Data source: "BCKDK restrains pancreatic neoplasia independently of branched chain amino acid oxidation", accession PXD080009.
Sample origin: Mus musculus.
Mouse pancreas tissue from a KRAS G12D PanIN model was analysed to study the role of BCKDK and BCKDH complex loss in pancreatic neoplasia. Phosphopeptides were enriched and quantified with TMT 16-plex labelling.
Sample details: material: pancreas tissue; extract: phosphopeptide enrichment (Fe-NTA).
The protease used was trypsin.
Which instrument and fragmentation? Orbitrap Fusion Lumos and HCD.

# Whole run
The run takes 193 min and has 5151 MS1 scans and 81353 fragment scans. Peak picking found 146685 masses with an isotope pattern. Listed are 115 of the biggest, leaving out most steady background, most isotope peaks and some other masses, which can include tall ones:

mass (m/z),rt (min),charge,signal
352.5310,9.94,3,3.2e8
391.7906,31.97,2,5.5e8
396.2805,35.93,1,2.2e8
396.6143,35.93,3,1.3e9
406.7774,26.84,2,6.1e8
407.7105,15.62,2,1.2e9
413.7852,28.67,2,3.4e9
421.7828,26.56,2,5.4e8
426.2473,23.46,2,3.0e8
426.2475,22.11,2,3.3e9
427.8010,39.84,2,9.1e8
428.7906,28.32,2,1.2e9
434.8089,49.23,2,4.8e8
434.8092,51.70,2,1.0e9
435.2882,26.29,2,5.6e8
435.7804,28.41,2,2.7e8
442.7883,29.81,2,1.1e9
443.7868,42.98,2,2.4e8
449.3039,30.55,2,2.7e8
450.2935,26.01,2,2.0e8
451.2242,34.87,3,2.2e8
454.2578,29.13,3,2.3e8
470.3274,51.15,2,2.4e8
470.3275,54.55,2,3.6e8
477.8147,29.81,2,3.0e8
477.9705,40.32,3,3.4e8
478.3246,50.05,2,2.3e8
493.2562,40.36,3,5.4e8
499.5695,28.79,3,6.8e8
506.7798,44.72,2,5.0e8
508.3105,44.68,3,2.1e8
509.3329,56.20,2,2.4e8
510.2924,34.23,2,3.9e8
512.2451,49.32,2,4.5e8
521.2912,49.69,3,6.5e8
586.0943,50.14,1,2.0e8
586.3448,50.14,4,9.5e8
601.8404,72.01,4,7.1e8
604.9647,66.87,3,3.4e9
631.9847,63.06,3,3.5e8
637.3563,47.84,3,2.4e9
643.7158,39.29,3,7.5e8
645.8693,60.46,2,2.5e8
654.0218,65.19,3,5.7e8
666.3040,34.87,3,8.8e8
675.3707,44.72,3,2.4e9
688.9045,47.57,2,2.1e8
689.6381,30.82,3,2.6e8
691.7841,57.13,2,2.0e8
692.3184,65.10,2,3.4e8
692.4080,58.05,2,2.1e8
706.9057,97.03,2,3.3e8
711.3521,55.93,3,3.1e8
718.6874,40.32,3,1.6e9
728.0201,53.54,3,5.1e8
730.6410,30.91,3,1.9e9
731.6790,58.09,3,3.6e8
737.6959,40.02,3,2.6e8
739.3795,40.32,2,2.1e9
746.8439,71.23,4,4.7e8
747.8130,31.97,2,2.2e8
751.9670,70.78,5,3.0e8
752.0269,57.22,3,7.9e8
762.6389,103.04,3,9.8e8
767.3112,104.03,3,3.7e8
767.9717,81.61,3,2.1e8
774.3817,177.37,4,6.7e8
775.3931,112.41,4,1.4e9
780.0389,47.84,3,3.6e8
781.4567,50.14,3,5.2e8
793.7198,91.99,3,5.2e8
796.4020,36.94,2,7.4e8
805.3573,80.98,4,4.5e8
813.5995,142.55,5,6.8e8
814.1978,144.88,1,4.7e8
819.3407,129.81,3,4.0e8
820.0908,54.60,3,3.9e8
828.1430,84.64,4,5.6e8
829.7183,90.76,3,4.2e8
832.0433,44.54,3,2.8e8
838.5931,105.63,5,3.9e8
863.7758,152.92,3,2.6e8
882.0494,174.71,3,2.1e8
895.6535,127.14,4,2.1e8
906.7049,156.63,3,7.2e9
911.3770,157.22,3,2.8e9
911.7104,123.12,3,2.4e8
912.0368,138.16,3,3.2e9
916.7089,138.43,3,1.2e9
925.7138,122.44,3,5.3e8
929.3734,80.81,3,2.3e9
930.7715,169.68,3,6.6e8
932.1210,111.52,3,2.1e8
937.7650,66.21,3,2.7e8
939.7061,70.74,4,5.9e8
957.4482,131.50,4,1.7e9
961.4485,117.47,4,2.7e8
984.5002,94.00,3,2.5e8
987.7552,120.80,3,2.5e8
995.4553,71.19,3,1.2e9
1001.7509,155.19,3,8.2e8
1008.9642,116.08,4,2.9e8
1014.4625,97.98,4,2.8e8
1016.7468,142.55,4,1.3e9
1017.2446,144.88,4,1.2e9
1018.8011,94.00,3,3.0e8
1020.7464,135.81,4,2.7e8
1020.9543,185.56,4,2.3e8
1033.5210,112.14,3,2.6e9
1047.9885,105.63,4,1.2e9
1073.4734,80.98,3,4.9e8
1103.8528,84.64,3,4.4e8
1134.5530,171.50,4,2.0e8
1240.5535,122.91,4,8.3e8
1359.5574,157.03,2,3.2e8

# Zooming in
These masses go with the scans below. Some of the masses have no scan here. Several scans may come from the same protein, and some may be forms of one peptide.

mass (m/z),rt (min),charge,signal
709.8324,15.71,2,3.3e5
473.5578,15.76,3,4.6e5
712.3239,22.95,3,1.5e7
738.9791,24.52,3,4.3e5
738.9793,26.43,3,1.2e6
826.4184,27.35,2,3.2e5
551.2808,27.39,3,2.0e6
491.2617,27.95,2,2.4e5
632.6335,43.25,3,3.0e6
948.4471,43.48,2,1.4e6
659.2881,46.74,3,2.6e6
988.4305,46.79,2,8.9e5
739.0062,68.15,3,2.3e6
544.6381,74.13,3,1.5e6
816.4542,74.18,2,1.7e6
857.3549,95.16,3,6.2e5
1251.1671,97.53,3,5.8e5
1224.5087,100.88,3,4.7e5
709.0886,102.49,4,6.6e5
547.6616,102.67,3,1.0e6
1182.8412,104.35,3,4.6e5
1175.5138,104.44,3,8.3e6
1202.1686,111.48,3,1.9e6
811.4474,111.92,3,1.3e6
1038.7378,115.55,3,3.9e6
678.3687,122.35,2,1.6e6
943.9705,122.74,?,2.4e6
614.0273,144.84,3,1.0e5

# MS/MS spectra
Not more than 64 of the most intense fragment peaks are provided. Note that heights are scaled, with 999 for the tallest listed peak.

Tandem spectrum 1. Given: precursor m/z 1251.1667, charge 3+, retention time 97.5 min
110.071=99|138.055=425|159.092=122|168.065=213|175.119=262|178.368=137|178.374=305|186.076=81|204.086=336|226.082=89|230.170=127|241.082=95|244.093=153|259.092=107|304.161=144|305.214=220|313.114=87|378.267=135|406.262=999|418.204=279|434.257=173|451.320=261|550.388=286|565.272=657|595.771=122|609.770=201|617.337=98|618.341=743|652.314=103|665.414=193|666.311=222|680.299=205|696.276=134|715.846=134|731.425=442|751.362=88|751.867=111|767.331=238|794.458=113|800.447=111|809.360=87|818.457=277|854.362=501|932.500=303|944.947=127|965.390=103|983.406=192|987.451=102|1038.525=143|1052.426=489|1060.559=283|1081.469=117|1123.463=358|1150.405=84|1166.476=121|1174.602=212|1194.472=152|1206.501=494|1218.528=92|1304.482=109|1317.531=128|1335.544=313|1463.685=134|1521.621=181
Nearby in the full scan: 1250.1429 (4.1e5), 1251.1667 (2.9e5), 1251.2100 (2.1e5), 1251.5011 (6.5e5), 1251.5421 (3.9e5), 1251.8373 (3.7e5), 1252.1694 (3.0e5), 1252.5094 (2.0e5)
Proposed sequence: (tmtpro)-TPDLSNQNSSDQANEEWET(ph)AS(ph)ESSDFNER
Probability correct: 95%
Source protein: Protein PRRC2C (Prrc2c, Q3TLH4)
Peak labels: 175.119 [y1]; 304.161 [y2]; 418.204 [y3]; 565.272 [y4]; 680.299 [y5]; 767.331 [y6]; 854.362 [y7]; 983.406 [y8]; 1150.405 [y9]; 406.262 [b1]; 618.341 [b3]; 731.425 [b4]; 818.457 [b5]; 932.500 [b6]; 1060.559 [b7]; 1174.602 [b8]; 1463.685 [b11]; 965.390 [y8-H2O]; 1052.426 [y9-H3PO4]; 1123.463 [y10-H3PO4]; 1304.482 [y11-H3PO4]; 800.447 [b5-H2O]; 378.267 [a1]; 241.082 [int(EE-H2O)]; 244.093 [int(DQ)]; 259.092 [int(EE)]; 159.092 [immonium W]; 305.214 [tag ion]

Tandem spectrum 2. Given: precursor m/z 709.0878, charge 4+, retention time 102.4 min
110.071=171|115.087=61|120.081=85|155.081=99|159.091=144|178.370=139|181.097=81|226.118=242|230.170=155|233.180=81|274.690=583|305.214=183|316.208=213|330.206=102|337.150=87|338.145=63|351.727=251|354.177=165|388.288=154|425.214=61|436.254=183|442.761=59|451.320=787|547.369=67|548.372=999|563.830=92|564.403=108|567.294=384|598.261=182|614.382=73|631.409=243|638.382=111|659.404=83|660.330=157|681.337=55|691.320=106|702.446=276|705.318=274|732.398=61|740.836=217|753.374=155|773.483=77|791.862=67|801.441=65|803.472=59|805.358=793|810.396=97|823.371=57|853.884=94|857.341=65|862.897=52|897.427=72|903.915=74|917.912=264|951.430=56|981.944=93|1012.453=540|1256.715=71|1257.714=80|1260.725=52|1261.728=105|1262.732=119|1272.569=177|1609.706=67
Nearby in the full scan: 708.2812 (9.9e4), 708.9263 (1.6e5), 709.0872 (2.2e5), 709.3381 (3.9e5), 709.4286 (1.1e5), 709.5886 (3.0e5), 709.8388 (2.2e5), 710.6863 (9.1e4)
Proposed sequence: (tmtpro)-MMWGSDPYHAEPQQAAT(ph)PK(tmtpro)
Probability correct: 99%
Source protein: Protein PRRC2C (Prrc2c, Q3TLH4)
Peak labels: 451.320 [y1]; 548.372 [y2]; 274.690 [y2++]; 436.254 [b1]; 567.294 [b2]; 753.374 [b3]; 810.396 [b4]; 897.427 [b5]; 1012.453 [b6]; 1272.569 [b8]; 705.318 [b9++]; 740.836 [b10++]; 1609.706 [b11]; 805.358 [b11++]; 853.884 [b12++]; 917.912 [b13++]; 981.944 [b14++]; 631.409 [y3-H3PO4]; 316.208 [y3-H3PO4++]; 702.446 [y4-H3PO4]; 351.727 [y4-H3PO4++]; 773.483 [y5-H3PO4]; 563.830 [y8-H3PO4++]; 732.398 [y11-H3PO4++]; 226.118 [int(PQ)]; 338.145 [int(HAE)]; 354.177 [int(PQQ)]; 425.214 [int(PQQA)]; 598.261 [int(PYHAE)]; 110.071 [immonium H]; 159.091 [immonium W]; 305.214 [tag ion]

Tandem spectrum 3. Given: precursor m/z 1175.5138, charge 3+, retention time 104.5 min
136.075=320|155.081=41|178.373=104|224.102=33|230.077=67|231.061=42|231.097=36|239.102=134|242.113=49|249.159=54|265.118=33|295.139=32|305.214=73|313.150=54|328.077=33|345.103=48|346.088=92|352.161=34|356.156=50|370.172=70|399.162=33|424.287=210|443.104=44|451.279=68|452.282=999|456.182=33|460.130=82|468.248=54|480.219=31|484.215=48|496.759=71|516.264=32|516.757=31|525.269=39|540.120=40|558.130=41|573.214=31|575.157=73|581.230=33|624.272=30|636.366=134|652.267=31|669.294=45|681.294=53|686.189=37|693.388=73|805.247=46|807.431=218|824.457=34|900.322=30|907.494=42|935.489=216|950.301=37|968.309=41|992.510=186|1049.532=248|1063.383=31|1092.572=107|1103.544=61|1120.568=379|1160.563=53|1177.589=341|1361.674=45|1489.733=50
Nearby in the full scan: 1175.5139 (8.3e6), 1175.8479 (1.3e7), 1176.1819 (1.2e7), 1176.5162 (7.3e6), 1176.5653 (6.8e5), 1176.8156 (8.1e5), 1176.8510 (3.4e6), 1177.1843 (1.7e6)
Proposed sequence: (tmtpro)-FPSGNQGGAGPSQGSGGGTGGSVYTEDNDDDLYG
Probability correct: 90%
Source protein: Transitional endoplasmic reticulum ATPase (Vcp, Q01853)
Peak labels: 239.102 [y2]; 452.282 [b1]; 636.366 [b3]; 693.388 [b4]; 807.431 [b5]; 935.489 [b6]; 992.510 [b7]; 1049.532 [b8]; 1120.568 [b9]; 1177.589 [b10]; 1361.674 [b12]; 1489.733 [b13]; 1103.544 [b9-NH3]; 1160.563 [b10-NH3]; 424.287 [a1]; 907.494 [a6]; 1092.572 [a9]; 155.081 [int(GP)]; 224.102 [int(PSG-H2O)]; 230.077 [int(DN)]; 231.061 [int(DD)]; 231.097 [int(TE)]; 242.113 [int(PSG)]; 265.118 [int(YT)]; 295.139 [int(PSQ-H2O)]; 313.150 [int(PSQ)]; 345.103 [int(DND)]; 346.088 [int(DDD)]; 356.156 [int(PSGN)]; 370.172 [int(GPSQ)]; 460.130 [int(DNDD)]; 484.215 [int(PSGNQ)]; 136.075 [immonium Y]; 305.214 [tag ion]

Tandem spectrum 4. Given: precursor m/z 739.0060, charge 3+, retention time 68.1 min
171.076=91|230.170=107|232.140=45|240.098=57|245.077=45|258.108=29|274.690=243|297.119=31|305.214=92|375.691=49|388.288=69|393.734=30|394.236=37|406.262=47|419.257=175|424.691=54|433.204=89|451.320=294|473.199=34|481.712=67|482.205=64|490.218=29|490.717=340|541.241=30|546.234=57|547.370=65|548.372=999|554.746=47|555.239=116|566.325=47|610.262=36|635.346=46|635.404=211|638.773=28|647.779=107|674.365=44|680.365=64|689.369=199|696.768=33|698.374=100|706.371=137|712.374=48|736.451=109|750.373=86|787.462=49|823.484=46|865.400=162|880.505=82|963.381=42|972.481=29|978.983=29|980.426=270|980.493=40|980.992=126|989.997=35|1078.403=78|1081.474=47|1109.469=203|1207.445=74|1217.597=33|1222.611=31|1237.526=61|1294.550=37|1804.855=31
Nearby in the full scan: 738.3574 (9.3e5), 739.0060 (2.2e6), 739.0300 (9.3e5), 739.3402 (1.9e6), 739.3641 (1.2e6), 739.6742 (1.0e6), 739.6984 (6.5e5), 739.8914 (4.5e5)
Proposed sequence: (tmtpro)-NFS(ph)DDDEQGSTSPK(tmtpro)
Probability correct: 99%
Source protein: Protein PRRC2C (Prrc2c, Q3TLH4)
Peak labels: 451.320 [y1]; 548.372 [y2]; 274.690 [y2++]; 635.404 [y3]; 736.451 [y4]; 823.484 [y5]; 880.505 [y6]; 419.257 [b1]; 566.325 [b2]; 963.381 [b5]; 1078.403 [b6]; 1207.445 [b7]; 635.346 [b3-H3PO4]; 750.373 [b4-H3PO4]; 865.400 [b5-H3PO4]; 980.426 [b6-H3PO4]; 1109.469 [b7-H3PO4]; 1237.526 [b8-H3PO4]; 1294.550 [b9-H3PO4]; 240.098 [int(EQ-H2O)]; 245.077 [int(DE)]; 258.108 [int(EQ)]; 305.214 [tag ion]

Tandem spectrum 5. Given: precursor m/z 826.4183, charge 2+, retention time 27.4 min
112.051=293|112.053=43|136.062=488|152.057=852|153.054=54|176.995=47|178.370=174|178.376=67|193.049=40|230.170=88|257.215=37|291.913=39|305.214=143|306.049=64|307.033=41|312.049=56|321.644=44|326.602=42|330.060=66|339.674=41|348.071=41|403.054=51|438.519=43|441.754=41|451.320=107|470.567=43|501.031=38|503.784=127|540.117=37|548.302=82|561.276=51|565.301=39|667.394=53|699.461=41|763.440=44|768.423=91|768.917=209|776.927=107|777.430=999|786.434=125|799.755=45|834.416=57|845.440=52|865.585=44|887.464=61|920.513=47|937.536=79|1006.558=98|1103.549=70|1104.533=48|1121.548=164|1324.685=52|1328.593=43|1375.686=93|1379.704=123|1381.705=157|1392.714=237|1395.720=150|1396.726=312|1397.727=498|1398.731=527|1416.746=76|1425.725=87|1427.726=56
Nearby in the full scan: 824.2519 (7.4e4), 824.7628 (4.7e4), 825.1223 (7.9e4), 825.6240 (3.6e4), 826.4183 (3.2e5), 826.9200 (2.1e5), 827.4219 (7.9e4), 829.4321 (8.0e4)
Proposed sequence: (tmtpro)-QDS(ph)NRSEK(tmtpro)
Probability correct: 98%
Source protein: Protein PRRC2C (Prrc2c, Q3TLH4)
Peak labels: 451.320 [y1]; 667.394 [y3]; 937.536 [y5]; 1104.533 [y6]; 548.302 [b2]; 920.513 [y5-NH3]; 1006.558 [y6-H3PO4]; 503.784 [y6-H3PO4++]; 887.464 [b5-H3PO4]; 1103.549 [b7-H3PO4]; 777.430 [parent-H3PO4++]; 305.214 [tag ion]

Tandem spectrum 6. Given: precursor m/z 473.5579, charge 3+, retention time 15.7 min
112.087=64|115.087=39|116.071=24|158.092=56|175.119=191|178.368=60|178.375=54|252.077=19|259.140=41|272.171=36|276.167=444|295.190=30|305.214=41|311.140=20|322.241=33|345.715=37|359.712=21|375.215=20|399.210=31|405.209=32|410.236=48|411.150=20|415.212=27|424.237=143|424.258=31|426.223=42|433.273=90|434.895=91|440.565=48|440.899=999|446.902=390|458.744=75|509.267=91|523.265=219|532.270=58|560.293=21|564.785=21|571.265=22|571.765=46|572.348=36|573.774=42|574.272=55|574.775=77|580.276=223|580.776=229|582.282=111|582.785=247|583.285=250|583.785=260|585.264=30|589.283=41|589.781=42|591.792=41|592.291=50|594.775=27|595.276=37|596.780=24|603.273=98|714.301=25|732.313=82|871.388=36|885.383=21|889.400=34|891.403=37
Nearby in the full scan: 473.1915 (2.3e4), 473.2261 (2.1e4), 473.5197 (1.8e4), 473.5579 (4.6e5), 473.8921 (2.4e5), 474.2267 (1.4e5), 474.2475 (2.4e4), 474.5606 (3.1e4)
Proposed sequence: (tmtpro)-QREES(ph)ETR
Probability correct: 99%
Source protein: Protein PRRC2C (Prrc2c, Q3TLH4)
Peak labels: 175.119 [y1]; 276.167 [y2]; 405.209 [y3]; 433.273 [b1]; 295.190 [b2++]; 359.712 [b3++]; 424.237 [b4++]; 158.092 [y1-NH3]; 259.140 [y2-NH3]; 603.273 [y5-H3PO4]; 732.313 [y6-H3PO4]; 572.348 [b2-NH3]; 458.744 [b5-H3PO4++]; 523.265 [b6-H3PO4++]; 440.899 [parent-H3PO4+++]; 112.087 [immonium R-NH3]; 305.214 [tag ion]

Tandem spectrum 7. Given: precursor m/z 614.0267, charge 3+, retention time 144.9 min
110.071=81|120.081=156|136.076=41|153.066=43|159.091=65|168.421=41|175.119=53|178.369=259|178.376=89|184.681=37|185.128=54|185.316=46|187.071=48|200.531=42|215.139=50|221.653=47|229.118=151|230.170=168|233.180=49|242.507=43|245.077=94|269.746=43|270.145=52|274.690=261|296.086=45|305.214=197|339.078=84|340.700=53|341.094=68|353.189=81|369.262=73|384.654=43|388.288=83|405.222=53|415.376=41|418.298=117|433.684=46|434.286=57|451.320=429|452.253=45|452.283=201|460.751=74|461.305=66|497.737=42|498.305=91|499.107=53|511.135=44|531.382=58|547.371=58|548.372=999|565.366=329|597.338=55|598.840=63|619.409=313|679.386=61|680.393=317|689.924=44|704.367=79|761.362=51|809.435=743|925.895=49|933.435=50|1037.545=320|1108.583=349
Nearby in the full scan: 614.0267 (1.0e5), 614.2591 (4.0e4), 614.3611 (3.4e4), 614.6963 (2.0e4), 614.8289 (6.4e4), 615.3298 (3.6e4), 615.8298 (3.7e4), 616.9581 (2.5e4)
Proposed sequence: (tmtpro)-FIDELDAIAPK(tmtpro)
Probability correct: 99%
Source protein: Transitional endoplasmic reticulum ATPase (Vcp, Q01853)
Peak labels: 451.320 [y1]; 548.372 [y2]; 274.690 [y2++]; 619.409 [y3]; 452.283 [b1]; 565.366 [b2]; 680.393 [b3]; 809.435 [b4]; 1037.545 [b6]; 1108.583 [b7]; 185.128 [int(AI)]; 187.071 [int(DA)]; 229.118 [int(ID)]; 245.077 [int(DE)]; 120.081 [immonium F]; 305.214 [tag ion]

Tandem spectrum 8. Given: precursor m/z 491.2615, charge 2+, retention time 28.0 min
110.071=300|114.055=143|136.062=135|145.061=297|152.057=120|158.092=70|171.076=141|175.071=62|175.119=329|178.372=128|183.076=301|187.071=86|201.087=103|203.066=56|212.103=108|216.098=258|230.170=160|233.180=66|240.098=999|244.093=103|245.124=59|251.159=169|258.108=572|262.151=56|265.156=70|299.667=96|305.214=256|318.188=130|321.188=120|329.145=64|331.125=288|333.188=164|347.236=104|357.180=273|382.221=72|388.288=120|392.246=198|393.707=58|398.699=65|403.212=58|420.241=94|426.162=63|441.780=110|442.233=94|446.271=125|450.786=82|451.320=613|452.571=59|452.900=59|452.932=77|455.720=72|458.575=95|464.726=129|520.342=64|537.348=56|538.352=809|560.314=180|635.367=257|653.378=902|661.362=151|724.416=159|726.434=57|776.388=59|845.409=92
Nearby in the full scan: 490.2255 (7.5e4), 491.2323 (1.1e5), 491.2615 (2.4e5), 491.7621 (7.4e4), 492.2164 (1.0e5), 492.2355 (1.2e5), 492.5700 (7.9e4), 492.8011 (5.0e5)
Proposed sequence: (ac)-ASGADSK(tmtpro)
Probability correct: 99%
Source protein: Transitional endoplasmic reticulum ATPase (Vcp, Q01853)
Peak labels: 451.320 [y1]; 538.352 [y2]; 653.378 [y3]; 724.416 [y4]; 114.055 [b1]; 201.087 [b2]; 258.108 [b3]; 329.145 [b4]; 520.342 [y2-H2O]; 635.367 [y3-H2O]; 382.221 [y5-H2O++]; 183.076 [b2-H2O]; 240.098 [b3-H2O]; 426.162 [b5-H2O]; 145.061 [int(SG)]; 175.071 [int(DS-CO)]; 187.071 [int(AD)]; 203.066 [int(DS)]; 216.098 [int(SGA)]; 244.093 [int(GAD)]; 331.125 [int(SGAD)]; 305.214 [tag ion]

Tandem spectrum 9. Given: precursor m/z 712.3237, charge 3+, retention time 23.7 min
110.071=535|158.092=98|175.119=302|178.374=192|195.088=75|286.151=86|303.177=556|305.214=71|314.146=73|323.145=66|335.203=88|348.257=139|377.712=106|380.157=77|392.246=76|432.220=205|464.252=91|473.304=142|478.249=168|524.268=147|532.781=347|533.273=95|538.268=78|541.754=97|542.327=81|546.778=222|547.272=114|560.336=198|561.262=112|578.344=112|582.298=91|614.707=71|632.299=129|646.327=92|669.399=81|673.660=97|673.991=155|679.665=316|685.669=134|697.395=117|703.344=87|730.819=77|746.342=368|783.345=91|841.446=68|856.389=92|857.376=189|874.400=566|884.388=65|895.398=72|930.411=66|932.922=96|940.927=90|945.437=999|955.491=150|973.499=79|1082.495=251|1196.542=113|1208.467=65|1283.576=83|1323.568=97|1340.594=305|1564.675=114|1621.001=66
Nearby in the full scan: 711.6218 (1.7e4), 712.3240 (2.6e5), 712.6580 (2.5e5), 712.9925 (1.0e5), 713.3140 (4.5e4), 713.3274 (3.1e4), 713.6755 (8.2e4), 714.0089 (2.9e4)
Proposed sequence: (tmtpro)-SVS(ph)HGSNHAQNAEEQR
Probability correct: 65%
Runners-up: (tmtpro)-S(ph)VSHGSNHAQNAEEQR (30%)
Positional isomers that this scan does not fully resolve.
Source protein: Protein PRRC2C (Prrc2c, Q3TLH4)
Peak labels, taking the likeliest candidate: 175.119 [y1]; 303.177 [y2]; 432.220 [y3]; 561.262 [y4]; 632.299 [y5]; 746.342 [y6]; 874.400 [y7]; 945.437 [y8]; 1082.495 [y9]; 541.754 [y9++]; 1196.542 [y10]; 1283.576 [y11]; 1340.594 [y12]; 392.246 [b1]; 158.092 [y1-NH3]; 286.151 [y2-NH3]; 856.389 [y7-H2O]; 857.376 [y7-NH3]; 1323.568 [y12-NH3]; 730.819 [y13-NH3++]; 473.304 [b2-H2O]; 560.336 [b3-H3PO4]; 697.395 [b4-H3PO4]; 377.712 [b5-H3PO4++]; 841.446 [b6-H3PO4]; 955.491 [b7-H3PO4]; 478.249 [b7-H3PO4++]; 546.778 [b8-H3PO4++]; 582.298 [b9-H3PO4++]; 646.327 [b10-H3PO4++]; 703.344 [b11-H3PO4++]; 679.665 [parent-H3PO4+++]; 195.088 [int(HG)]; 314.146 [int(AQN)]; 323.145 [int(NHA)]; 110.071 [immonium H]; 305.214 [tag ion]

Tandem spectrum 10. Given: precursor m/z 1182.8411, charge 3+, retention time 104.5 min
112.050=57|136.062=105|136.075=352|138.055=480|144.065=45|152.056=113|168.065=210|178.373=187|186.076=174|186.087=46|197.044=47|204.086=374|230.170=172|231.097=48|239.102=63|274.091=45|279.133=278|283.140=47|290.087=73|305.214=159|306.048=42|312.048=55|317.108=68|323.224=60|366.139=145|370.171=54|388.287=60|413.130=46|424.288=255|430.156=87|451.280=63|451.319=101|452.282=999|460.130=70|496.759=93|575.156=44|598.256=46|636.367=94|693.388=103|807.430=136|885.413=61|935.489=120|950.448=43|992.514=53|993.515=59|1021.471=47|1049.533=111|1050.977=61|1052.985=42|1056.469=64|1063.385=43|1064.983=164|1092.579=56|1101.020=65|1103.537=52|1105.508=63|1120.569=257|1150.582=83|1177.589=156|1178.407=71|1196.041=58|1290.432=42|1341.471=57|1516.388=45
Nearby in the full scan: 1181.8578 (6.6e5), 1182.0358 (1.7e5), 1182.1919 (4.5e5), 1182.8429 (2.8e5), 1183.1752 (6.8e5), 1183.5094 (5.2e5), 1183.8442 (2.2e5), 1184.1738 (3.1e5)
Proposed sequence: (tmtpro)-FPSGNQGGAGPSQGSGGGTGGSVYTEDNDDDLYG and a sodium ion in place of a proton (+21.982 Da), position not fixed by the fragments
Probability correct: 40%
Source protein: Transitional endoplasmic reticulum ATPase (Vcp, Q01853), if the peptide is right
Peak labels: 239.102 [y2]; 1178.407 [y10]; 1341.471 [y11]; 452.282 [b1]; 636.367 [b3]; 693.388 [b4]; 807.430 [b5]; 935.489 [b6]; 992.514 [b7]; 1049.533 [b8]; 1120.569 [b9]; 1177.589 [b10]; 1103.537 [b9-NH3]; 424.288 [a1]; 1092.579 [a9]; 186.087 [int(GGA)]; 283.140 [int(GAGP)]; 370.171 [int(GPSQ)]; 136.075 [immonium Y]; 305.214 [tag ion]; 993.515 [b7 isotope]

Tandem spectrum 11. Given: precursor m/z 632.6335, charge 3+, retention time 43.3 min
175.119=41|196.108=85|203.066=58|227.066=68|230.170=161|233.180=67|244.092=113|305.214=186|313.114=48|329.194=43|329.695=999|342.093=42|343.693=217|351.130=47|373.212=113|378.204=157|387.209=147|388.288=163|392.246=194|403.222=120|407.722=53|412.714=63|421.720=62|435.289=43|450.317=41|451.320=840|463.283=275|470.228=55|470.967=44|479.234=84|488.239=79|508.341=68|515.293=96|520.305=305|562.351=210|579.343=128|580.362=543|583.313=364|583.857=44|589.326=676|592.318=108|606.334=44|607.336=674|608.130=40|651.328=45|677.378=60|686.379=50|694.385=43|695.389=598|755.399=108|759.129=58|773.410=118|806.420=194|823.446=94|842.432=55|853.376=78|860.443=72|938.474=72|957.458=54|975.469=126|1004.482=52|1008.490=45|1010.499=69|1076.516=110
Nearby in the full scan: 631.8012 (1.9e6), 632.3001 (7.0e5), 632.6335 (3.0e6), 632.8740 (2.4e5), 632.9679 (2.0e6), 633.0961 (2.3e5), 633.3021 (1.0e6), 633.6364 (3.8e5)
Proposed sequence: (tmtpro)-SAGS(ph)PSSDQDEK(tmtpro)
Probability correct: 65%
Runners-up: (tmtpro)-SAGSPS(ph)SDQDEK(tmtpro) (30%)
Positional isomers that this scan does not fully resolve.
Source protein: Protein PRRC2C (Prrc2c, Q3TLH4)
Peak labels, taking the likeliest candidate: 451.320 [y1]; 580.362 [y2]; 695.389 [y3]; 823.446 [y4]; 938.474 [y5]; 392.246 [b1]; 463.283 [b2]; 520.305 [b3]; 562.351 [y2-H2O]; 677.378 [y3-H2O]; 806.420 [y4-NH3]; 403.222 [y4-H2O++]; 589.326 [b4-H3PO4]; 686.379 [b5-H3PO4]; 773.410 [b6-H3PO4]; 853.376 [b6-H2O]; 860.443 [b7-H3PO4]; 975.469 [b8-H3PO4]; 435.289 [a2]; 203.066 [int(SD)]; 244.092 [int(DQ)]; 305.214 [tag ion]

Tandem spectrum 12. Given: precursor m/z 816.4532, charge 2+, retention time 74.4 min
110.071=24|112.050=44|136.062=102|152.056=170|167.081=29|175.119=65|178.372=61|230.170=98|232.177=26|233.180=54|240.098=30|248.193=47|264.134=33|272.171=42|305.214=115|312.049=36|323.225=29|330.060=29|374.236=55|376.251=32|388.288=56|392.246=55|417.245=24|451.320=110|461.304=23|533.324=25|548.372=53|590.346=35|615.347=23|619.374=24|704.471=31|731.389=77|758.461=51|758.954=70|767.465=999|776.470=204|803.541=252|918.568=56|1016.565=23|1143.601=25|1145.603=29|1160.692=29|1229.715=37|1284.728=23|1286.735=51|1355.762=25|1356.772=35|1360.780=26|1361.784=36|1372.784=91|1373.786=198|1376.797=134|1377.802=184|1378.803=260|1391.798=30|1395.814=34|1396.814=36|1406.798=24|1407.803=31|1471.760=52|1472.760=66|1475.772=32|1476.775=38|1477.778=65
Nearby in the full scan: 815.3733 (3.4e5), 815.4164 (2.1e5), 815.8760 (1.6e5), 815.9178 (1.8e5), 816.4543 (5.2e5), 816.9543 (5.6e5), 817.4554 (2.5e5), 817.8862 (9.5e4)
Proposed sequence: (tmtpro)-S(ph)LEDVK(tmtpro)PR
Probability correct: 99%
Source protein: Protein PRRC2C (Prrc2c, Q3TLH4)
Peak labels: 175.119 [y1]; 272.171 [y2]; 704.471 [y3]; 803.541 [y4]; 918.568 [y5]; 1160.692 [y7]; 731.389 [b4-H3PO4]; 767.465 [parent-H3PO4++]; 305.214 [tag ion]

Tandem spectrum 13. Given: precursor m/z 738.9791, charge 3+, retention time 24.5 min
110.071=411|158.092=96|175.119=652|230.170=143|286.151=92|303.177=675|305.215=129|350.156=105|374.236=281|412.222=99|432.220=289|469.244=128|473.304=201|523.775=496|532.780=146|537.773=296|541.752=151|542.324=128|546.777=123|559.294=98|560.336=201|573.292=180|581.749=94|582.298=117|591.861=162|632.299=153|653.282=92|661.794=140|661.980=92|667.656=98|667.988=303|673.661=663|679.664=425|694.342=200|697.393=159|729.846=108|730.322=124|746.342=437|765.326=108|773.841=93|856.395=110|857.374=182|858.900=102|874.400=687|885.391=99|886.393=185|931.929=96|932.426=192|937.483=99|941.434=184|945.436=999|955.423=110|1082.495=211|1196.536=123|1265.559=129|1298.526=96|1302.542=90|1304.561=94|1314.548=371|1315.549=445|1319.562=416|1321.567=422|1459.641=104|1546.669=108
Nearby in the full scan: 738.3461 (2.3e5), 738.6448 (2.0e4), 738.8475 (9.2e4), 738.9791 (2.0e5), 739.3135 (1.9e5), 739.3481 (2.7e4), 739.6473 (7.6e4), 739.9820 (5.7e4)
Proposed sequence: (tmtpro)-S(ph)VSHGS(ph)NHAQNAEEQR
Probability correct: 80%
Runners-up: (tmtpro)-SVS(ph)HGS(ph)NHAQNAEEQR (20%)
Positional isomers that this scan does not fully resolve.
Source protein: Protein PRRC2C (Prrc2c, Q3TLH4)
Peak labels, taking the likeliest candidate: 175.119 [y1]; 303.177 [y2]; 432.220 [y3]; 632.299 [y5]; 746.342 [y6]; 874.400 [y7]; 945.436 [y8]; 1082.495 [y9]; 541.752 [y9++]; 1196.536 [y10]; 158.092 [y1-NH3]; 286.151 [y2-NH3]; 856.395 [y7-H2O]; 857.374 [y7-NH3]; 1265.559 [y11-H3PO4]; 661.794 [y12-H3PO4++]; 1459.641 [y13-H3PO4]; 730.322 [y13-H3PO4++]; 1546.669 [y14-H3PO4]; 773.841 [y14-H3PO4++]; 473.304 [b2-H3PO4]; 560.336 [b3-H3PO4]; 697.393 [b4-H3PO4]; 110.071 [immonium H]; 305.215 [tag ion]

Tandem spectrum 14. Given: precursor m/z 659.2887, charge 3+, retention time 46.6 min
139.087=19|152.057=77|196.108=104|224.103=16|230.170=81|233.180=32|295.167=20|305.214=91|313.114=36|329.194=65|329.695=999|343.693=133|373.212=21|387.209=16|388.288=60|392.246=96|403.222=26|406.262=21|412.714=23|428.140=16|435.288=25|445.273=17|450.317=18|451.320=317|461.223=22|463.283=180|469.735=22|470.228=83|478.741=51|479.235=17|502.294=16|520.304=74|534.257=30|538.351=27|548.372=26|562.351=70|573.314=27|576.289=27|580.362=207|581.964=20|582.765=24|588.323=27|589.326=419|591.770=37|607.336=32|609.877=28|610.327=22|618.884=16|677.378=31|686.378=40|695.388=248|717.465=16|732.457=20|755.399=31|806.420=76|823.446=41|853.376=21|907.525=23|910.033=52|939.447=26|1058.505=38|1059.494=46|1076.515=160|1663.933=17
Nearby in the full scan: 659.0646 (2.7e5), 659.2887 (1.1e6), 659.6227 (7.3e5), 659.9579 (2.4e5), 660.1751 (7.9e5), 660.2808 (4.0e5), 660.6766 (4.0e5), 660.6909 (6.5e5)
Proposed sequence: (tmtpro)-SAGS(ph)PSS(ph)DQDEK(tmtpro)
Probability correct: 55%
Runners-up: (tmtpro)-SAGS(ph)PS(ph)SDQDEK(tmtpro) (40%)
Positional isomers that this scan does not fully resolve.
Source protein: Protein PRRC2C (Prrc2c, Q3TLH4)
Peak labels, taking the likeliest candidate: 451.320 [y1]; 580.362 [y2]; 695.388 [y3]; 823.446 [y4]; 392.246 [b1]; 463.283 [b2]; 520.304 [b3]; 562.351 [y2-H2O]; 677.378 [y3-H2O]; 806.420 [y4-NH3]; 403.222 [y4-H2O++]; 461.223 [y5-NH3++]; 445.273 [b2-H2O]; 502.294 [b3-H2O]; 589.326 [b4-H3PO4]; 686.378 [b5-H3PO4]; 853.376 [b6-H2O]; 435.288 [a2]; 305.214 [tag ion]

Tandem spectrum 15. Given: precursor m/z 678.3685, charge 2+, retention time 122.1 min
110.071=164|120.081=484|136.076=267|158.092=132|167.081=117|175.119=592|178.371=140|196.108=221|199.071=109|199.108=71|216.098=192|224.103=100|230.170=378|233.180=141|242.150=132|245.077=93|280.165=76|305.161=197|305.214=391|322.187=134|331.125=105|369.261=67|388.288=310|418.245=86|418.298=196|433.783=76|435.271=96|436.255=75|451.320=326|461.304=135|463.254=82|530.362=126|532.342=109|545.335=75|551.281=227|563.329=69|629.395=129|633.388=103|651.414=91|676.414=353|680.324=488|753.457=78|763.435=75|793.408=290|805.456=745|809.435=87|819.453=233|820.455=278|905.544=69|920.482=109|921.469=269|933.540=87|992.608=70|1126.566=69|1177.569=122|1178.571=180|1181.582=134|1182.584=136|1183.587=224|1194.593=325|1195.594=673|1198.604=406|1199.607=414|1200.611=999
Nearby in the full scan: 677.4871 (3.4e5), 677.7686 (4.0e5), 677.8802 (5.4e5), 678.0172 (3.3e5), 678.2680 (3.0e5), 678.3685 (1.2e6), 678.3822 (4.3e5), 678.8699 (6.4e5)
Proposed sequence: (tmtpro)-MDELQLFR
Probability correct: 99%
Source protein: Transitional endoplasmic reticulum ATPase (Vcp, Q01853)
Peak labels: 175.119 [y1]; 322.187 [y2]; 435.271 [y3]; 563.329 [y4]; 676.414 [y5]; 805.456 [y6]; 920.482 [y7]; 436.255 [b1]; 551.281 [b2]; 680.324 [b3]; 793.408 [b4]; 921.469 [b5]; 158.092 [y1-NH3]; 305.161 [y2-NH3]; 418.245 [y3-NH3]; 120.081 [immonium F]; 305.214 [tag ion]

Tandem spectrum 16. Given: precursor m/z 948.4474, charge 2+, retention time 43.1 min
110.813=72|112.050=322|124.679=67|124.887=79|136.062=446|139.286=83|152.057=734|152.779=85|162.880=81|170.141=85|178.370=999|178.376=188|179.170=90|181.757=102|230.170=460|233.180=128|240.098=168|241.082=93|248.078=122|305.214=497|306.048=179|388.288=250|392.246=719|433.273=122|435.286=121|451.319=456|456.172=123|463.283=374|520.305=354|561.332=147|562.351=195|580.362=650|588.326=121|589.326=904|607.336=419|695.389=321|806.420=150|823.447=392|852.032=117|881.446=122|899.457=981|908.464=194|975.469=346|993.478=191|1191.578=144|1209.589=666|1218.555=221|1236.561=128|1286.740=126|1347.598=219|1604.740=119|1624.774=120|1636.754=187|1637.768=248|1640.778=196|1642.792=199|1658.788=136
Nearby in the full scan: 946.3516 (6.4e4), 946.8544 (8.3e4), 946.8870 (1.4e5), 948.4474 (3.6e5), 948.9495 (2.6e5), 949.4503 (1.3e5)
Proposed sequence: (tmtpro)-SAGS(ph)PSSDQDEK(tmtpro)
Probability correct: 40%
Runners-up: (tmtpro)-SAGSPS(ph)SDQDEK(tmtpro) (35%); (tmtpro)-SAGSPSS(ph)DQDEK(tmtpro) (20%)
Positional isomers that this scan does not fully resolve.
Source protein: Protein PRRC2C (Prrc2c, Q3TLH4)
Peak labels, taking the likeliest candidate: 451.319 [y1]; 580.362 [y2]; 695.389 [y3]; 823.447 [y4]; 1209.589 [y8]; 392.246 [b1]; 463.283 [b2]; 520.305 [b3]; 562.351 [y2-H2O]; 806.420 [y4-NH3]; 1191.578 [y8-H2O]; 589.326 [b4-H3PO4]; 975.469 [b8-H3PO4]; 1218.555 [b10-H3PO4]; 1347.598 [b11-H3PO4]; 435.286 [a2]; 899.457 [parent-H3PO4++]; 305.214 [tag ion]

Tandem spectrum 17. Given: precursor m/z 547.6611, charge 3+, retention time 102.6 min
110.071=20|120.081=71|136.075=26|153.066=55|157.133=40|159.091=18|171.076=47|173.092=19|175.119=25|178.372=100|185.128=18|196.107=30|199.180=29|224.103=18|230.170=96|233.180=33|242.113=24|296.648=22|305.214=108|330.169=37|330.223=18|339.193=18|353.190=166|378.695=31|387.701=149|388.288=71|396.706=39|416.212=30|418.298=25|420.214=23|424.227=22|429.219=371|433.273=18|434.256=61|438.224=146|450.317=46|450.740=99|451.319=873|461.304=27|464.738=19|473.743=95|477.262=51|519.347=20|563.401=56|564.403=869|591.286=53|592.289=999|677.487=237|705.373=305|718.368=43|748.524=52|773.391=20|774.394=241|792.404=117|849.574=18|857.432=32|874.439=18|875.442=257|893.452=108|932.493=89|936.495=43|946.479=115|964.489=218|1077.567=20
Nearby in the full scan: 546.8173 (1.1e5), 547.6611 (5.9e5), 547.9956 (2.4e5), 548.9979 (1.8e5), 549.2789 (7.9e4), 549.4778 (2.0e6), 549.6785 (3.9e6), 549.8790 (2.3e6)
Proposed sequence: (tmtpro)-GDDLSTAILK(tmtpro)
Probability correct: 99%
Source protein: Transitional endoplasmic reticulum ATPase (Vcp, Q01853)
Peak labels: 451.319 [y1]; 564.403 [y2]; 677.487 [y3]; 748.524 [y4]; 849.574 [y5]; 477.262 [b2]; 592.289 [b3]; 705.373 [b4]; 792.404 [b5]; 893.452 [b6]; 964.489 [b7]; 1077.567 [b8]; 774.394 [b5-H2O]; 875.442 [b6-H2O]; 946.479 [b7-H2O]; 936.495 [a7]; 157.133 [int(AI-CO)]; 173.092 [int(TA)]; 185.128 [int(AI)]; 305.214 [tag ion]

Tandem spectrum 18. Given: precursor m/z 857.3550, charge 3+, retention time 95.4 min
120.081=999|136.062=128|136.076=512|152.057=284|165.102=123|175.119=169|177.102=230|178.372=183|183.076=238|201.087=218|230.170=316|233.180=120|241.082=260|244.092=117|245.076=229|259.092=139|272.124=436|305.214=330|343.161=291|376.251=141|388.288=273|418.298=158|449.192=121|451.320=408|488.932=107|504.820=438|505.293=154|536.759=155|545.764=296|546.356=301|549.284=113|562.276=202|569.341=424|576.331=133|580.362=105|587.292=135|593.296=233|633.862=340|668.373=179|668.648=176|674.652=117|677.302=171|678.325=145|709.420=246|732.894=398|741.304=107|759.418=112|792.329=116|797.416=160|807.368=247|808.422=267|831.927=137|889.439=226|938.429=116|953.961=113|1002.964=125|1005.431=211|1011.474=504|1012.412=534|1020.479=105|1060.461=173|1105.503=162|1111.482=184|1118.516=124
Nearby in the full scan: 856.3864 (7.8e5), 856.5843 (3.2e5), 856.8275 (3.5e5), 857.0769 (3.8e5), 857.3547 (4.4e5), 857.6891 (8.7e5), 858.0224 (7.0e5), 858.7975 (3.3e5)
Proposed sequence: (tmtpro)-EDEEES(ph)LNEVGYDDIGGC(cam)R
Probability correct: 99%
Source protein: Transitional endoplasmic reticulum ATPase (Vcp, Q01853)
Peak labels: 175.119 [y1]; 449.192 [y4]; 562.276 [y5]; 677.302 [y6]; 792.329 [y7]; 1012.412 [y9]; 1111.482 [y10]; 549.284 [b2]; 678.325 [b3]; 807.368 [b4]; 1005.431 [b6-H3PO4]; 1118.516 [b7-H3PO4]; 136.076 [immonium Y]; 305.214 [tag ion]

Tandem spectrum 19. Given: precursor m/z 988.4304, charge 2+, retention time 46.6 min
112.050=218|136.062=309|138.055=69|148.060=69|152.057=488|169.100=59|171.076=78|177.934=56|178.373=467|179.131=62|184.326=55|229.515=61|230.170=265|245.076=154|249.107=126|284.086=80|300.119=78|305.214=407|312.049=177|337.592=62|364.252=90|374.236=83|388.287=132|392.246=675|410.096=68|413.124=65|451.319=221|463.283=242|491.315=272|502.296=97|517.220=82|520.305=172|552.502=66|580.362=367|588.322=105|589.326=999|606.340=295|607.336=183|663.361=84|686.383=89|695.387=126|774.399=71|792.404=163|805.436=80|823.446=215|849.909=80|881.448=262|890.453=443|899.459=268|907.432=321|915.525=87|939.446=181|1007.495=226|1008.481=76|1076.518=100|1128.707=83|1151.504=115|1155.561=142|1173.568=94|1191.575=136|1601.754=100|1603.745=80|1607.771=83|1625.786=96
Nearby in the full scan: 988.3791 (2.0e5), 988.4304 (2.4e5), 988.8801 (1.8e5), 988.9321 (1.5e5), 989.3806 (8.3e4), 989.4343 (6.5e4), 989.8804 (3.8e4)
Proposed sequence: (tmtpro)-SAGS(ph)PSS(ph)DQDEK(tmtpro)
Probability correct: 55%
Runners-up: (tmtpro)-SAGSPS(ph)S(ph)DQDEK(tmtpro) (35%); (tmtpro)-SAGS(ph)PS(ph)SDQDEK(tmtpro) (10%)
Positional isomers that this scan does not fully resolve.
Source protein: Protein PRRC2C (Prrc2c, Q3TLH4)
Peak labels, taking the likeliest candidate: 451.319 [y1]; 580.362 [y2]; 695.387 [y3]; 823.446 [y4]; 392.246 [b1]; 463.283 [b2]; 520.305 [b3]; 805.436 [y4-H2O]; 1007.495 [y6-H3PO4]; 1191.575 [y8-H3PO4]; 502.296 [b3-H2O]; 589.326 [b4-H3PO4]; 686.383 [b5-H3PO4]; 364.252 [a1]; 939.446 [parent-H3PO4++]; 305.214 [tag ion]

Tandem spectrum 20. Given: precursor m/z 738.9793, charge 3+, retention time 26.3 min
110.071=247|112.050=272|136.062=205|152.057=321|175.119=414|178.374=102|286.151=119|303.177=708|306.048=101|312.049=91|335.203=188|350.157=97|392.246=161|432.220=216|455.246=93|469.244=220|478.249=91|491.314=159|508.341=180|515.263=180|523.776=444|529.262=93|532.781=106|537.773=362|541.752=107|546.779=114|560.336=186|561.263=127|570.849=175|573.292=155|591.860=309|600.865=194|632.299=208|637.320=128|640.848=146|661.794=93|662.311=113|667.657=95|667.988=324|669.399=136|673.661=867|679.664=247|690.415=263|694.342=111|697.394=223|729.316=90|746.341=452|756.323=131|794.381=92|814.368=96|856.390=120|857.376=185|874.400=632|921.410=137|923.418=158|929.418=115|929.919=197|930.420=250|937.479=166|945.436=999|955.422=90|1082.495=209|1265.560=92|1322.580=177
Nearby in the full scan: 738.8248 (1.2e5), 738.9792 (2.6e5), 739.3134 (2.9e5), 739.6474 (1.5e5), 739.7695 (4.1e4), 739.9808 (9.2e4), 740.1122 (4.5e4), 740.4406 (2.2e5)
Proposed sequence: (tmtpro)-SVS(ph)HGS(ph)NHAQNAEEQR
Probability correct: 99%
Source protein: Protein PRRC2C (Prrc2c, Q3TLH4)
Peak labels: 175.119 [y1]; 303.177 [y2]; 432.220 [y3]; 561.263 [y4]; 632.299 [y5]; 746.341 [y6]; 874.400 [y7]; 945.436 [y8]; 1082.495 [y9]; 541.752 [y9++]; 392.246 [b1]; 491.314 [b2]; 286.151 [y2-NH3]; 729.316 [y6-NH3]; 856.390 [y7-H2O]; 857.376 [y7-NH3]; 1265.560 [y11-H3PO4]; 1322.580 [y12-H3PO4]; 661.794 [y12-H3PO4++]; 560.336 [b3-H3PO4]; 697.394 [b4-H3PO4]; 921.410 [b6-H3PO4]; 110.071 [immonium H]

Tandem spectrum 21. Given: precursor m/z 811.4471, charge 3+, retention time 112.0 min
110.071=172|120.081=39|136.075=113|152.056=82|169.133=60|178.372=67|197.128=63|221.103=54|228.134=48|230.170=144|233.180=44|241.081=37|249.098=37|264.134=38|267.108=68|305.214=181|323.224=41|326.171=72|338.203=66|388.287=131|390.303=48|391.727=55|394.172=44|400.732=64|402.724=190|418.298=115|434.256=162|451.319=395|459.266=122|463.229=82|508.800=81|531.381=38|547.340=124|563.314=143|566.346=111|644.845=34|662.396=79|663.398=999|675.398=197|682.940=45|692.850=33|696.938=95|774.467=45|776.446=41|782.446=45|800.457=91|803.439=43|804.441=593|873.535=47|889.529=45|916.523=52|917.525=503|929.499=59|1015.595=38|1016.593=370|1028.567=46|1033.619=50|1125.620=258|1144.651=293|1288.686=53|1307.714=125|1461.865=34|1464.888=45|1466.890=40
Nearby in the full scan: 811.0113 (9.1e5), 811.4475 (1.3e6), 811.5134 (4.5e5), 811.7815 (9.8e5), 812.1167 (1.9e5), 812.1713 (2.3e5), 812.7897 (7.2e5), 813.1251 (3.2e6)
Proposed sequence: (tmtpro)-ELQELVQYPVEHPDK(tmtpro)
Probability correct: 99%
Source protein: Transitional endoplasmic reticulum ATPase (Vcp, Q01853)
Peak labels: 451.319 [y1]; 566.346 [y2]; 663.398 [y3]; 800.457 [y4]; 400.732 [y4++]; 929.499 [y5]; 1028.567 [y6]; 1125.620 [y7]; 563.314 [y7++]; 1288.686 [y8]; 644.845 [y8++]; 434.256 [b1]; 547.340 [b2]; 675.398 [b3]; 804.441 [b4]; 917.525 [b5]; 1016.593 [b6]; 1144.651 [b7]; 1307.714 [b8]; 782.446 [y4-H2O]; 391.727 [y4-H2O++]; 776.446 [a4]; 889.529 [a5]; 169.133 [int(PV-CO)]; 197.128 [int(PV)]; 228.134 [int(VQ)]; 249.098 [int(EH-H2O)]; 267.108 [int(EH)]; 326.171 [int(PVE)]; 463.229 [int(PVEH)]; 110.071 [immonium H]; 136.075 [immonium Y]; 305.214 [tag ion]

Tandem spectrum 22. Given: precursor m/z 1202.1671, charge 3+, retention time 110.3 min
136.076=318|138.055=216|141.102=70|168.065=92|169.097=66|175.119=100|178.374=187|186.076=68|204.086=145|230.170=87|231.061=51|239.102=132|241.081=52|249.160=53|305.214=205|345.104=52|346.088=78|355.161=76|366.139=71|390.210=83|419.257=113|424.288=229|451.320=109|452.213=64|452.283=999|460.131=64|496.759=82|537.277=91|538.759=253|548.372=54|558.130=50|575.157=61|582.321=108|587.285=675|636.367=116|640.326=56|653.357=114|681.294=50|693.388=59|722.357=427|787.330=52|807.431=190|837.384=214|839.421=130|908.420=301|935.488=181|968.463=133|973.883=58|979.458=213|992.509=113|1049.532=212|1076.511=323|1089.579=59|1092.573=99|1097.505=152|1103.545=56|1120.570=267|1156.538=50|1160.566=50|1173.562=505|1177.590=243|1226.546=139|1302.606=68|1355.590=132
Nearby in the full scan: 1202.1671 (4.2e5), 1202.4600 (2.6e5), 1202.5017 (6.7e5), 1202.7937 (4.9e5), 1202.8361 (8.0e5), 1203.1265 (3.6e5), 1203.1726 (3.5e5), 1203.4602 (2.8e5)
Proposed sequence: (tmtpro)-FPSGNQGGAGPSQGSGGGTGGS(ph)VYTEDNDDDLYG
Probability correct: 25%
Runners-up: (tmtpro)-FPSGNQGGAGPS(ph)QGSGGGTGGSVYTEDNDDDLYG (20%); (tmtpro)-FPSGNQGGAGPSQGS(ph)GGGTGGSVYTEDNDDDLYG (15%); (tmtpro)-FPSGNQGGAGPSQGSGGGT(ph)GGSVYTEDNDDDLYG (10%)
Positional isomers that this scan does not fully resolve.
Source protein: Transitional endoplasmic reticulum ATPase (Vcp, Q01853), if the peptide is right
Peak labels, taking the likeliest candidate: 239.102 [y2]; 452.283 [b1]; 636.367 [b3]; 693.388 [b4]; 807.431 [b5]; 935.488 [b6]; 992.509 [b7]; 1049.532 [b8]; 1120.570 [b9]; 1177.590 [b10]; 1103.545 [b9-NH3]; 1160.566 [b10-NH3]; 424.288 [a1]; 1092.573 [a9]; 345.104 [int(DND)]; 346.088 [int(DDD)]; 460.131 [int(DNDD)]; 136.076 [immonium Y]; 305.214 [tag ion]

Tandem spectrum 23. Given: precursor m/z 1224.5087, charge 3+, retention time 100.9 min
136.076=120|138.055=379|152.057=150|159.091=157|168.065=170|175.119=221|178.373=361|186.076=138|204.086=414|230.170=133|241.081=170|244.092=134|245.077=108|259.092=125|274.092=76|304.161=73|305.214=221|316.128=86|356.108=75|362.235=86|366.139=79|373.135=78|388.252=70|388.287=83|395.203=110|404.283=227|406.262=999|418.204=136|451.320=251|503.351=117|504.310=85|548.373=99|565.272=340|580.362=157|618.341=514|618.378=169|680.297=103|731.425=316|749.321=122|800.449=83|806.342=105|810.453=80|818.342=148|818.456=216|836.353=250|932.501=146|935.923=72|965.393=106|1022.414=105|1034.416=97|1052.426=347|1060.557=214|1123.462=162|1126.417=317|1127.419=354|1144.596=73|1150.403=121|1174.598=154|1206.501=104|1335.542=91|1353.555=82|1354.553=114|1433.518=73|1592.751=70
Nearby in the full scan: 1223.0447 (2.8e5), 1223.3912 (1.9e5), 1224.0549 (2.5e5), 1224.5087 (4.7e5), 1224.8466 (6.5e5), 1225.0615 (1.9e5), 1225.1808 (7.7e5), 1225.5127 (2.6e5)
Relative to scan 1, this peptide measures about 79.97 Da lighter. Shared peaks include that scan's b7, b8, y1, y2, y3, y4, y5 and y9.
Proposed sequence: (tmtpro)-TPDLSNQNSSDQANEEWETASESS(ph)DFNER
Probability correct: 95%
Source protein: Protein PRRC2C (Prrc2c, Q3TLH4)
Peak labels: 175.119 [y1]; 304.161 [y2]; 418.204 [y3]; 565.272 [y4]; 680.297 [y5]; 1150.403 [y9]; 406.262 [b1]; 618.341 [b3]; 731.425 [b4]; 818.456 [b5]; 932.501 [b6]; 1060.557 [b7]; 1174.598 [b8]; 749.321 [y6-H3PO4]; 836.353 [y7-H3PO4]; 965.393 [y8-H3PO4]; 1052.426 [y9-H3PO4]; 1123.462 [y10-H3PO4]; 1353.555 [y12-H3PO4]; 1433.518 [y12-H2O]; 800.449 [b5-H2O]; 241.081 [int(EE-H2O)]; 244.092 [int(DQ)]; 259.092 [int(EE)]; 316.128 [int(EW)]; 373.135 [int(NEE)]; 159.091 [immonium W]; 305.214 [tag ion]; 1354.553 [y12-H3PO4 isotope]

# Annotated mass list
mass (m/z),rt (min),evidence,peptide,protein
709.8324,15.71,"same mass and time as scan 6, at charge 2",(tmtpro)-QREES(ph)ETR,Prrc2c
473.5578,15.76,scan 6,(tmtpro)-QREES(ph)ETR,Prrc2c
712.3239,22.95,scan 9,(tmtpro)-SVS(ph)HGSNHAQNAEEQR (site uncertain),Prrc2c
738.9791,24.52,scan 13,(tmtpro)-S(ph)VSHGS(ph)NHAQNAEEQR (site uncertain),Prrc2c
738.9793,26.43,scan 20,(tmtpro)-SVS(ph)HGS(ph)NHAQNAEEQR,Prrc2c
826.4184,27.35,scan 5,(tmtpro)-QDS(ph)NRSEK(tmtpro),Prrc2c
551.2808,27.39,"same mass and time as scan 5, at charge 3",(tmtpro)-QDS(ph)NRSEK(tmtpro),Prrc2c
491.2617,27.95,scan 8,(ac)-ASGADSK(tmtpro),Vcp
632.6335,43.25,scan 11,(tmtpro)-SAGS(ph)PSSDQDEK(tmtpro) (site uncertain),Prrc2c
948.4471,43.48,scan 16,(tmtpro)-SAGS(ph)PSSDQDEK(tmtpro) (site uncertain),Prrc2c
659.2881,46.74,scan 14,(tmtpro)-SAGS(ph)PSS(ph)DQDEK(tmtpro) (site uncertain),Prrc2c
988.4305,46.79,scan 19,(tmtpro)-SAGS(ph)PSS(ph)DQDEK(tmtpro) (site uncertain),Prrc2c
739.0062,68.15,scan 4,(tmtpro)-NFS(ph)DDDEQGSTSPK(tmtpro),Prrc2c
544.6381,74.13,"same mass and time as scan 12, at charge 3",(tmtpro)-S(ph)LEDVK(tmtpro)PR,Prrc2c
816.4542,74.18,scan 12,(tmtpro)-S(ph)LEDVK(tmtpro)PR,Prrc2c
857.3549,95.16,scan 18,(tmtpro)-EDEEES(ph)LNEVGYDDIGGC(cam)R,Vcp
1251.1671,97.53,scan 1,(tmtpro)-TPDLSNQNSSDQANEEWET(ph)AS(ph)ESSDFNER,Prrc2c
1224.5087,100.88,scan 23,(tmtpro)-TPDLSNQNSSDQANEEWETASESS(ph)DFNER,Prrc2c
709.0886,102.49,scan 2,(tmtpro)-MMWGSDPYHAEPQQAAT(ph)PK(tmtpro),Prrc2c
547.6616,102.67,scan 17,(tmtpro)-GDDLSTAILK(tmtpro),Vcp
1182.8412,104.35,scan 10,(tmtpro)-FPSGNQGGAGPSQGSGGGTGGSVYTEDNDDDLYG with a sodium ion in place of a proton (+21.982 Da); the site is not settled (only a guess),"Vcp, if the peptide is right"
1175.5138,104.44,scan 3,(tmtpro)-FPSGNQGGAGPSQGSGGGTGGSVYTEDNDDDLYG,Vcp
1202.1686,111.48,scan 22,(tmtpro)-FPSGNQGGAGPSQGSGGGTGGS(ph)VYTEDNDDDLYG (only a guess),"Vcp, if the peptide is right"
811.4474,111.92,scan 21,(tmtpro)-ELQELVQYPVEHPDK(tmtpro),Vcp
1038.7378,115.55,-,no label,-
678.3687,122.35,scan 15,(tmtpro)-MDELQLFR,Vcp
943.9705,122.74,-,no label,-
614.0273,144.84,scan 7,(tmtpro)-FIDELDAIAPK(tmtpro),Vcp

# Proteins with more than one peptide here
- Scans 1, 2, 4, 5, 6, 9, 11, 12, 13, 14, 16, 19, 20 and 23: 8 peptides of Protein PRRC2C (Prrc2c, Q3TLH4). These scans cover residues 186-197, 334-347, 608-615, 781-799, 853-860, 899-914, 1211-1218 and 1452-1480 of its 2846 residues.
- Scans 3, 7, 8, 15, 17, 18 and 21: 7 peptides of Transitional endoplasmic reticulum ATPase (Vcp, Q01853). These scans cover residues 2-18, 46-53, 192-210, 302-312, 488-502 and 773-806 of its 806 residues. Scans 10 and 22 may belong here too.